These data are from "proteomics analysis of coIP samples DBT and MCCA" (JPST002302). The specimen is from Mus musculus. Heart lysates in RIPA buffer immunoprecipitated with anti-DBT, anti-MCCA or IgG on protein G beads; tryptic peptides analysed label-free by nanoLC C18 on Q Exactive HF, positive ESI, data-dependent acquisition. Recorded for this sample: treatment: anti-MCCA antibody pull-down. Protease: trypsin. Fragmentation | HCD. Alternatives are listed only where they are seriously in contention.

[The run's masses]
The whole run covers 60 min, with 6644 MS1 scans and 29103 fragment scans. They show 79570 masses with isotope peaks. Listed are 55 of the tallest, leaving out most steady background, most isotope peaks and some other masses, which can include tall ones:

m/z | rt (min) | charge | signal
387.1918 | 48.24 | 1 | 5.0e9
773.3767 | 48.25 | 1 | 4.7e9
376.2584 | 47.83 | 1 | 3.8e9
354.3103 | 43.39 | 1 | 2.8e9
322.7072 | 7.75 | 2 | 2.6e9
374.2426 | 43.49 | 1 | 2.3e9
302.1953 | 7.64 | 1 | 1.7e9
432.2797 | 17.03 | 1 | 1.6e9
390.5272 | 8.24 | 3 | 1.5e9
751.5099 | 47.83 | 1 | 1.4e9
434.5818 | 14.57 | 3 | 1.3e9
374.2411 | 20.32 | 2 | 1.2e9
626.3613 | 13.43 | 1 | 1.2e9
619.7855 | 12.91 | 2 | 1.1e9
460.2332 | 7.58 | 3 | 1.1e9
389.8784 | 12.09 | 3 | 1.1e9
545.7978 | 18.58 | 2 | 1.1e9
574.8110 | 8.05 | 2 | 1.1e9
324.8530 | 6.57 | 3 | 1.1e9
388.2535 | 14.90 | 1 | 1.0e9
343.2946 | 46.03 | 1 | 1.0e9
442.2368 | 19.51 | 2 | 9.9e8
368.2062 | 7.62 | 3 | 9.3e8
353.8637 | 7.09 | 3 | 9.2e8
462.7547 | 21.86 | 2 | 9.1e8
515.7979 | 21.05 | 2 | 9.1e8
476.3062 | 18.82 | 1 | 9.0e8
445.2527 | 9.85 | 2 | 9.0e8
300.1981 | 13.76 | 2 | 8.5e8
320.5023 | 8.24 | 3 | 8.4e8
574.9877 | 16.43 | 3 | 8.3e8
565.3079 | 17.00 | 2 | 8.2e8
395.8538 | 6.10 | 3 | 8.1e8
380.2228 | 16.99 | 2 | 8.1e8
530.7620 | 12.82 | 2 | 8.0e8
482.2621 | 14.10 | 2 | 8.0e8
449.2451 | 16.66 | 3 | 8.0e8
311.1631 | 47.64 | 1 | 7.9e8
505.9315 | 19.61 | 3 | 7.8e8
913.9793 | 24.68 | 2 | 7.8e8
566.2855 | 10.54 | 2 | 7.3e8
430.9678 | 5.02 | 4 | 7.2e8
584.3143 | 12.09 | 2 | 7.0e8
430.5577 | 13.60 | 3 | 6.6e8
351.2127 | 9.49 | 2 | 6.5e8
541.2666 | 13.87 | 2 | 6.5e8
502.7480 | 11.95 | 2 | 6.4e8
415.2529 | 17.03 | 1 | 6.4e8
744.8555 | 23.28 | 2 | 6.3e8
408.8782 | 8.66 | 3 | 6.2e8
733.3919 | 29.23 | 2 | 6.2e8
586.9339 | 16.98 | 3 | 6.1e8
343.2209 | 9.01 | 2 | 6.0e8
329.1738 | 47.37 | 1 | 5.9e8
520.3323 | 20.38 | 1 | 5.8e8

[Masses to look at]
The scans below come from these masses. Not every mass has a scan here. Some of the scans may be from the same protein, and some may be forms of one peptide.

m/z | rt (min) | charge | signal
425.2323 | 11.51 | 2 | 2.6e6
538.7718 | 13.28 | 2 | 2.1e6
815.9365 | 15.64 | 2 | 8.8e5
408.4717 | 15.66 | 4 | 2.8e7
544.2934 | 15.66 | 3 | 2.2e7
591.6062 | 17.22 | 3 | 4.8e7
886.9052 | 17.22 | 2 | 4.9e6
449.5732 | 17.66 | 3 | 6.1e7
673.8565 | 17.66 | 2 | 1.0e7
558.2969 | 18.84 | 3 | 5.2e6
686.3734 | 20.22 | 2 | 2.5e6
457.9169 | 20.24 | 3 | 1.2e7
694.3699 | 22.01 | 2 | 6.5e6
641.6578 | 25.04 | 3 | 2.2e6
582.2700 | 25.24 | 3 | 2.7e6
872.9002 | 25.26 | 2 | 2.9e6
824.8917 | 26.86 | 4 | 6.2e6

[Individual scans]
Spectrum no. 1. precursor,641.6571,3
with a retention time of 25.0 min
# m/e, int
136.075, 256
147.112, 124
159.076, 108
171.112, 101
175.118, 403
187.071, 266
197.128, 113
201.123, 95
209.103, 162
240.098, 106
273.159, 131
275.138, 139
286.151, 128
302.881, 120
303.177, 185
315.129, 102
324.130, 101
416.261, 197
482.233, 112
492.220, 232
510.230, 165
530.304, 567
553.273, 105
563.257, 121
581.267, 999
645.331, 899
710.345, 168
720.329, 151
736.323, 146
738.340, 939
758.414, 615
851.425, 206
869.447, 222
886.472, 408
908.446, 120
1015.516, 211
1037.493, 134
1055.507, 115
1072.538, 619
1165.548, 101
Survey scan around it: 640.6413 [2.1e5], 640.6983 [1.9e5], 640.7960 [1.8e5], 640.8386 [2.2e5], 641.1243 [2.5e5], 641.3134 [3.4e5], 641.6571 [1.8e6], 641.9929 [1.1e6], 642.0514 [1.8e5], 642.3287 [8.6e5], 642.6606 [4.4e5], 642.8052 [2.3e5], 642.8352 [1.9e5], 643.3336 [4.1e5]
Ranked matches:
1. HADTVAE(me)LGEQIDNLQR - 0.75
2. HAD(me)TVAELGEQIDNLQR - 0.10
Same sequence; the site is what is uncertain.
Protein: a variant or close relative of Myosin-6 (Myh6, Q02566)
Peak assignments (first sequence): 175.118 y(1), 303.177 y(2), 416.261 y(3), 530.304 y(4), 645.331 y(5), 758.414 y(6), 886.472 y(7), 1015.516 y(8), 1072.538 y(9), 209.103 b(2), 324.130 b(3), 738.340 b(7), 851.425 b(8), 908.446 b(9), 1037.493 b(10), 1165.548 b(11), 286.151 y(2)-NH3, 869.447 y(7)-NH3, 1055.507 y(9)-NH3, 720.329 b(7)-H2O, 710.345 a(7), 159.076 internal AD-CO, 171.112 internal VA, 187.071 internal AD, 201.123 internal TV, 315.129 internal GEQ

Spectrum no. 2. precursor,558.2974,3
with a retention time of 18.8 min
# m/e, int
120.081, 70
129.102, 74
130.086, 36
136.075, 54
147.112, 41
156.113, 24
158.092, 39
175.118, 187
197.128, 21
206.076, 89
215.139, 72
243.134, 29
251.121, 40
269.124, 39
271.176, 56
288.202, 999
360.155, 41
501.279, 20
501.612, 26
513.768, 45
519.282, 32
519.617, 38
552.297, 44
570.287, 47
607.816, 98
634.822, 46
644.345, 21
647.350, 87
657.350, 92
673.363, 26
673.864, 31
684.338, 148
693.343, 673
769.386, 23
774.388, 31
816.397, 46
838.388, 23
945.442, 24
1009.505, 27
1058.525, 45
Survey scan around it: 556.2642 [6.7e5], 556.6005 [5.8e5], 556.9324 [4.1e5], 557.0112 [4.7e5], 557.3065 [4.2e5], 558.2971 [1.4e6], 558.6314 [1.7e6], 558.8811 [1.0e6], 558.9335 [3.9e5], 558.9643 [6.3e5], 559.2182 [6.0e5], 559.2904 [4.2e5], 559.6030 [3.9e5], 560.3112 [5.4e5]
Ranked matches:
1. (ac)-ERLEAQTRPFDIR - 0.65
Protein: Myosin-6 (Myh6, Q02566), if the peptide is right
Peak assignments: 175.118 y(1), 288.202 y(2), 647.350 y(5), 552.297 y(9)(2+), 673.363 y(11)(2+), 501.279 y(12)(3+), 570.287 b(4), 769.386 b(6), 513.768 b(8)(2+), 693.343 b(11)(2+), 158.092 y(1)-NH3, 271.176 y(2)-NH3, 607.816 y(10)-H2O(2+), 1009.505 b(8)-NH3, 684.338 b(11)-H2O(2+), 215.139 internal LE-CO, 243.134 internal LE, 360.155 internal PFD, 120.081 F immonium, 501.612 y(12)(3+) isotope, 673.864 y(11)(2+) isotope

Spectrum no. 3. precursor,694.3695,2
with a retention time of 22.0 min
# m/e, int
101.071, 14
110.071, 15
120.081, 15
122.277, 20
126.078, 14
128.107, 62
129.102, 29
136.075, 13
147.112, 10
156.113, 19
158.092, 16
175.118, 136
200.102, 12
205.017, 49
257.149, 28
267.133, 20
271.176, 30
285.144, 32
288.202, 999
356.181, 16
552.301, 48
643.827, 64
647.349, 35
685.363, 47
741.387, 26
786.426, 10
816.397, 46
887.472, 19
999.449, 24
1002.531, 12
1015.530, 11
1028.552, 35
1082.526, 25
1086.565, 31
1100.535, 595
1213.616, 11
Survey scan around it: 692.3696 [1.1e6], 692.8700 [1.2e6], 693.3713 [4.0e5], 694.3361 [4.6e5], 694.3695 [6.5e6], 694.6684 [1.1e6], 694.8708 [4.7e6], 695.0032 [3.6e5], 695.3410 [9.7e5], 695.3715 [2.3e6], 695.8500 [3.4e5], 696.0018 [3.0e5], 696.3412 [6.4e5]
Ranked matches:
1. (ac)-LEAQTRPFDIR - 0.85
Protein: Myosin-6 (Myh6, Q02566)
Peak assignments: 175.118 y(1), 288.202 y(2), 647.349 y(5), 552.301 y(9)(2+), 285.144 b(2), 356.181 b(3), 741.387 b(6), 1100.535 b(9), 1213.616 b(10), 158.092 y(1)-NH3, 271.176 y(2)-NH3, 786.426 y(6)-NH3, 887.472 y(7)-NH3, 1015.530 y(8)-NH3, 1086.565 y(9)-NH3, 267.133 b(2)-H2O, 1082.526 b(9)-H2O, 128.107 a(1), 257.149 a(2), 685.363 prec-H2O(2+), 200.102 internal AQ, 101.071 Q immonium, 120.081 F immonium

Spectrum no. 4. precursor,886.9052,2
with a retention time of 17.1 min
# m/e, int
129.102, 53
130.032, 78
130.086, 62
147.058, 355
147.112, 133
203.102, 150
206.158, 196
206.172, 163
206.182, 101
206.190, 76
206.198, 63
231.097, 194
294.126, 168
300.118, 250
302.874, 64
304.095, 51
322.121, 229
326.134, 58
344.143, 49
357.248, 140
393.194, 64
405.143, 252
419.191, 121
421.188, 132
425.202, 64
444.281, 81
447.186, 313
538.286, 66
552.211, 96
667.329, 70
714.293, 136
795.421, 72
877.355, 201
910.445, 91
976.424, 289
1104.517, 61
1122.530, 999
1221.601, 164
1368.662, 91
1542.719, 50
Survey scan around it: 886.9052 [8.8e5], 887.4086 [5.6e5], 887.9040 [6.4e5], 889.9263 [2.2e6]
Ranked matches:
1. TEC(pam)FVPDDKEEYVK - 0.90
Protein: Myosin-6 (Myh6, Q02566)
Peak assignments: 147.112 y(1), 538.286 y(4), 667.329 y(5), 795.421 y(6), 910.445 y(7), 1122.530 y(9), 1221.601 y(10), 1368.662 y(11), 1542.719 y(12), 231.097 b(2), 405.143 b(3), 552.211 b(4), 129.102 y(1)-H2O, 130.086 y(1)-NH3, 1104.517 y(9)-H2O, 203.102 a(2), 294.126 internal C(pam)F-CO, 304.095 internal EC(pam), 322.121 internal C(pam)F, 421.188 internal C(pam)FV, 714.293 internal PDDKEE

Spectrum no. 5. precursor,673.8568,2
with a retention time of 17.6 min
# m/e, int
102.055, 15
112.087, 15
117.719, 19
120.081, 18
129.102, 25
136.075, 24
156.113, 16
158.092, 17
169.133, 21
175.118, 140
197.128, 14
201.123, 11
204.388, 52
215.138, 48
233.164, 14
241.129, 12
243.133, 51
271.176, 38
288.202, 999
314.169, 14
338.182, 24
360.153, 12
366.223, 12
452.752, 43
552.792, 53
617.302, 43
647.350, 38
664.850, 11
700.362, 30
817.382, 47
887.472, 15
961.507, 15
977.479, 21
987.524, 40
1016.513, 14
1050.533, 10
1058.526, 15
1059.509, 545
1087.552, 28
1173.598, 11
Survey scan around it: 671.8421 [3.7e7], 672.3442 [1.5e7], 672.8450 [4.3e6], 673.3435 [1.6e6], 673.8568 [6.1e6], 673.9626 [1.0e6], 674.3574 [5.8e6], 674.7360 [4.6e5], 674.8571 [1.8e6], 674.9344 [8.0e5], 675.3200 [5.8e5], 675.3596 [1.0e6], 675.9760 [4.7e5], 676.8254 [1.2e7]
Compared with scan 3, this peptide measures about 41.03 Da lighter. Shared peaks include scan 3's y(1), y(2) and y(5). Shifted by that mass: scan 3's b(6) to 700.362, b(9) to 1059.509.
Ranked matches:
1. LEAQ(deam)TRPFDIR - 0.99
Protein: Myosin-6 (Myh6, Q02566)
Peak assignments: 175.118 y(1), 288.202 y(2), 647.350 y(5), 452.752 y(7)(2+), 552.792 y(9)(2+), 243.133 b(2), 314.169 b(3), 700.362 b(6), 1059.509 b(9), 158.092 y(1)-NH3, 271.176 y(2)-NH3, 887.472 y(7)-NH3, 1016.513 y(8)-NH3, 1087.552 y(9)-NH3, 215.138 a(2), 664.850 prec-H2O(2+), 360.153 internal PFD, 102.055 E immonium, 112.087 R-NH3 immonium, 120.081 F immonium

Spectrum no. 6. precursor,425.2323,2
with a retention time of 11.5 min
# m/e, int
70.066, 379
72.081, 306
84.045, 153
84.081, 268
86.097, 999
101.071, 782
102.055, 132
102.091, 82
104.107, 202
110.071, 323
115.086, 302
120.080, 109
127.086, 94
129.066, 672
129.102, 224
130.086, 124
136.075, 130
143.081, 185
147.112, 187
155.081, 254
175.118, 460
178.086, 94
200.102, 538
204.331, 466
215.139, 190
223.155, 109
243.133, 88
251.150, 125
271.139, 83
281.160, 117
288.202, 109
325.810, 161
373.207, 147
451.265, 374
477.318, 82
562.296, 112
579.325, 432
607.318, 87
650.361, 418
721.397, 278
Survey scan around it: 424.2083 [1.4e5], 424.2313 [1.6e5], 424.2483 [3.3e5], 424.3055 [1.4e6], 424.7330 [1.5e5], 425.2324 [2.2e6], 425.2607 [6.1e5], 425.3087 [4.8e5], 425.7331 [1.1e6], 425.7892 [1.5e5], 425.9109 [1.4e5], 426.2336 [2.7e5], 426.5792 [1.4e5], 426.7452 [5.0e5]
Ranked matches:
1. GAAAQYLR - 0.99
Protein: Myosin-6 (Myh6, Q02566)
Peak assignments: 175.118 y(1), 288.202 y(2), 451.265 y(3), 579.325 y(4), 650.361 y(5), 721.397 y(6), 129.066 b(2), 200.102 b(3), 271.139 b(4), 562.296 y(4)-NH3, 101.071 a(2), 115.086 internal AA-CO, 143.081 internal AA, 84.045 Q-NH3 immonium, 86.097 L/I immonium, 136.075 Y immonium

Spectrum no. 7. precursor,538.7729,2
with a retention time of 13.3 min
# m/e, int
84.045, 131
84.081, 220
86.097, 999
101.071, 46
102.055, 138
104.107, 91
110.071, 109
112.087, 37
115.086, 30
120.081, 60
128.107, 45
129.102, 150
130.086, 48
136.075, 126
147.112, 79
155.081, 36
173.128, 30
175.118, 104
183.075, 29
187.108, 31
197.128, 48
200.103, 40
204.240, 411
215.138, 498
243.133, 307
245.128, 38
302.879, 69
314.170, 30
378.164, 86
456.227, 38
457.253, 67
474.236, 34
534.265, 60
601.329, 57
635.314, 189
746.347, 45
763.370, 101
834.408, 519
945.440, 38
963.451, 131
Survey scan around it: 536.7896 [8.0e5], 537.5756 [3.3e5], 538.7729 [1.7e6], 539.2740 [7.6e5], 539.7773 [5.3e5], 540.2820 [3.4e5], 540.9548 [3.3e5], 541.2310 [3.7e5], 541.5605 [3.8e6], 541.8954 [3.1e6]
Ranked matches:
1. LEAQTRPFD - 0.99
Protein: Myosin-6 (Myh6, Q02566) (or a close relative)
Peak assignments: 378.164 y(3), 534.265 y(4), 635.314 y(5), 763.370 y(6), 834.408 y(7), 963.451 y(8), 243.133 b(2), 314.170 b(3), 746.347 y(6)-NH3, 945.440 y(8)-H2O, 215.138 a(2), 200.103 internal AQ, 245.128 internal PF, 457.253 internal AQTR, 84.045 E-H2O immonium, 86.097 L/I immonium, 101.071 Q immonium, 102.055 E immonium, 112.087 R-NH3 immonium, 120.081 F immonium

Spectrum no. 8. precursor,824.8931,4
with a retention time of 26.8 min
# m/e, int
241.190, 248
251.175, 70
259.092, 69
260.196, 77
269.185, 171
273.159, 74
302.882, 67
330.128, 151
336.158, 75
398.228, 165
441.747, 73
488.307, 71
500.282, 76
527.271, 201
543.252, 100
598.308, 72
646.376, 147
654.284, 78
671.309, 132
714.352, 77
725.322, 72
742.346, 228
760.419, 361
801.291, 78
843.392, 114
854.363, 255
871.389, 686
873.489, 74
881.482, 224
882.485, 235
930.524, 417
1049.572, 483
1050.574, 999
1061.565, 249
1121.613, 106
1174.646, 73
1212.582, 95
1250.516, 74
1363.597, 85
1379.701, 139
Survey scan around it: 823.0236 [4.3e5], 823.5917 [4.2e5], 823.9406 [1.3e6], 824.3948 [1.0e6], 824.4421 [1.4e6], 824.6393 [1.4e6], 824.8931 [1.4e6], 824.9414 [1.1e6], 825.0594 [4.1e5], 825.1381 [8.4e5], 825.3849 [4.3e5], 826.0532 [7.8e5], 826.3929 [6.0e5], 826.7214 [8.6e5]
Ranked matches:
1. QREEQAEPDGTEVADKAGYLM(ox)GLNSAEMLK - 0.50
2. QREEQAEPDGTEVADKAGYLMGLNSAEM(ox)LK - 0.10
Same sequence; the site is what is uncertain.
Protein: a variant or close relative of Myosin-6 (Myh6, Q02566), if the peptide is right
Peak assignments (first sequence): 260.196 y(2), 543.252 b(4), 671.309 b(5), 336.158 b(5)(2+), 742.346 b(6), 871.389 b(7), 654.284 b(5)-NH3, 725.322 b(6)-NH3, 854.363 b(7)-NH3, 714.352 a(6), 843.392 a(7)

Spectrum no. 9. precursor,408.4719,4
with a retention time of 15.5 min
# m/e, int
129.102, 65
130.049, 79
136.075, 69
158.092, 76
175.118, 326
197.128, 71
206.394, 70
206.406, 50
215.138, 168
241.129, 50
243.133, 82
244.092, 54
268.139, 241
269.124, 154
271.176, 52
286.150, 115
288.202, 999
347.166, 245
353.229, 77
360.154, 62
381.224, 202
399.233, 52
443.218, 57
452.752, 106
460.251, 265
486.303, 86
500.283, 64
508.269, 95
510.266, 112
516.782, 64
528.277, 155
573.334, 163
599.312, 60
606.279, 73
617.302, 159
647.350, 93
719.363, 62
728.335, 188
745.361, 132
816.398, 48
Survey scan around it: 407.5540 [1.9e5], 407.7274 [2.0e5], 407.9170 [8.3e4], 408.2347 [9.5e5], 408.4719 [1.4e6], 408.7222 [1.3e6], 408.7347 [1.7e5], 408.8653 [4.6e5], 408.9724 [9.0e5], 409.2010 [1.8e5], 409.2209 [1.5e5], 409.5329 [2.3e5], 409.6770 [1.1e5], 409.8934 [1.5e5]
Against scan 3, this peptide measures about 243.13 Da heavier. The peaks in common include that scan's y(1), y(2) and y(5). Moved by the same mass: scan 3's b(2) to 528.277 (b(4) here), b(3) to 599.312 (b(5) here).
Ranked matches:
1. ERLEAQTRPFDIR - 0.99
Protein: Myosin-6 (Myh6, Q02566)
Peak assignments: 175.118 y(1), 288.202 y(2), 647.350 y(5), 452.752 y(7)(2+), 516.782 y(8)(2+), 286.150 b(2), 399.233 b(3), 528.277 b(4), 599.312 b(5), 158.092 y(1)-NH3, 271.176 y(2)-NH3, 508.269 y(8)-NH3(2+), 268.139 b(2)-H2O, 269.124 b(2)-NH3, 381.224 b(3)-H2O, 510.266 b(4)-H2O, 500.283 a(4), 215.138 internal LE-CO, 243.133 internal LE, 360.154 internal PFD

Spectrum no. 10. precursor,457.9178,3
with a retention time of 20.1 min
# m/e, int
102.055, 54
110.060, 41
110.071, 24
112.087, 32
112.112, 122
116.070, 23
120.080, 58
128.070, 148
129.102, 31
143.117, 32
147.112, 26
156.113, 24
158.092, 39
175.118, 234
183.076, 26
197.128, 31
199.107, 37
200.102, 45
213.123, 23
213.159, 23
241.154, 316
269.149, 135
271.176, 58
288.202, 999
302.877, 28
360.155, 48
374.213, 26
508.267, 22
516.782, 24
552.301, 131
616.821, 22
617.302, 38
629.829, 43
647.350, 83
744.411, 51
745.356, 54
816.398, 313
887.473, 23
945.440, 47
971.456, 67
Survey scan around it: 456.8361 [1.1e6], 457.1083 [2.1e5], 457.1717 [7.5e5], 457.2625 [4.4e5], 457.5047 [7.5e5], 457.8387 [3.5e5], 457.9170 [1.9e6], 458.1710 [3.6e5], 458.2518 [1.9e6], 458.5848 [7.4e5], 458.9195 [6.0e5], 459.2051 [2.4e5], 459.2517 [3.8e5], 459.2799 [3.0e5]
Relative to scan 3, the neutral mass is about 15.99 Da lighter. The peaks in common include that scan's y(1), y(2), y(5) and y(9)(2+). Moved by the same mass: that scan's b(2) to 269.149.
Ranked matches:
1. (+26)-LEAQTRPFDIR - 0.85
Protein: Myosin-6 (Myh6, Q02566)
Peak assignments: 175.118 y(1), 288.202 y(2), 647.350 y(5), 516.782 y(8)(2+), 552.301 y(9)(2+), 616.821 y(10)(2+), 269.149 b(2), 158.092 y(1)-NH3, 271.176 y(2)-NH3, 887.473 y(7)-NH3, 508.267 y(8)-NH3(2+), 112.112 a(1), 241.154 a(2), 200.102 internal AQ, 360.155 internal PFD, 102.055 E immonium, 112.087 R-NH3 immonium, 120.080 F immonium

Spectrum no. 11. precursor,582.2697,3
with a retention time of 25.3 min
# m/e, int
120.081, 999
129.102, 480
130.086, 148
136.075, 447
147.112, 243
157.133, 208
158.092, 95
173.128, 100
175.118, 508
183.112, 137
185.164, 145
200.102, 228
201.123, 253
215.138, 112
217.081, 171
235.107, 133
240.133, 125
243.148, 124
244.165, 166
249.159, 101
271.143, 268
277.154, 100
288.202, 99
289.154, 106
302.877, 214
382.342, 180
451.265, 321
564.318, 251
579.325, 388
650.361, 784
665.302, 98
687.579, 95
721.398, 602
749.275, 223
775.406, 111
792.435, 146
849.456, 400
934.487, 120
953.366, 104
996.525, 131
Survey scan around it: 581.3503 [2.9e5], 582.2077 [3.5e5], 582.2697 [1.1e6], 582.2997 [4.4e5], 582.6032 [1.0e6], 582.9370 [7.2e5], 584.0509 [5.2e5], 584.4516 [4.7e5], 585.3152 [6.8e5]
Compared with scan 6, this peptide measures about 895.34 Da heavier. Recurring here: scan 6's y(1), y(2), y(3), y(4), y(5) and y(6).
Ranked matches:
1. TDAQM(ox)ADFGAAAQYLR - 0.99
Protein: Myosin-6 (Myh6, Q02566)
Peak assignments: 175.118 y(1), 288.202 y(2), 451.265 y(3), 579.325 y(4), 650.361 y(5), 721.398 y(6), 792.435 y(7), 849.456 y(8), 996.525 y(9), 217.081 b(2), 749.275 b(7), 953.366 b(9), 158.092 y(1)-NH3, 775.406 y(7)-NH3, 200.102 internal AQ, 249.159 internal YL-CO, 277.154 internal YL, 120.081 F immonium, 136.075 Y immonium

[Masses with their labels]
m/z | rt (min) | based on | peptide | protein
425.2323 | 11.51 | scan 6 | GAAAQYLR | Myh6
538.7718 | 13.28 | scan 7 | LEAQTRPFD | Myh6 (or a close relative)
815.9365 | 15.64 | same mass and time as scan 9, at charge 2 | ERLEAQTRPFDIR | Myh6
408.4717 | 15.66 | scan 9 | ERLEAQTRPFDIR | Myh6
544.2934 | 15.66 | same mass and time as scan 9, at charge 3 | ERLEAQTRPFDIR | Myh6
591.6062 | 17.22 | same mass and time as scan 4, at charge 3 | TEC(pam)FVPDDKEEYVK | Myh6
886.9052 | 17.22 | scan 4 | TEC(pam)FVPDDKEEYVK | Myh6
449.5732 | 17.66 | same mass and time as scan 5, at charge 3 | LEAQ(deam)TRPFDIR | Myh6
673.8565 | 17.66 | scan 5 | LEAQ(deam)TRPFDIR | Myh6
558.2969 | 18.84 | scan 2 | (ac)-ERLEAQTRPFDIR (uncertain) | Myh6, if the peptide is right
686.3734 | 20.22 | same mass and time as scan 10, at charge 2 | (+26)-LEAQTRPFDIR | Myh6
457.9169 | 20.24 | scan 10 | (+26)-LEAQTRPFDIR | Myh6
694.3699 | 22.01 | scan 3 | (ac)-LEAQTRPFDIR | Myh6
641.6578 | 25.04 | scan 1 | HADTVAE(me)LGEQIDNLQR (site uncertain) | a variant or close relative of Myh6
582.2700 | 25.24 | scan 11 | TDAQM(ox)ADFGAAAQYLR | Myh6
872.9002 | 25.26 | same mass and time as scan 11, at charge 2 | TDAQM(ox)ADFGAAAQYLR | Myh6
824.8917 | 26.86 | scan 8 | QREEQAEPDGTEVADKAGYLM(ox)GLNSAEMLK (only a guess) | a variant or close relative of Myh6, if the peptide is right

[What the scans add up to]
- Scans 1, 3, 4, 5, 6, 7, 9, 10 and 11: 7 peptides of Myosin-6 (Myh6, Q02566) or of its close relatives. Scans 2 and 8 may belong here too.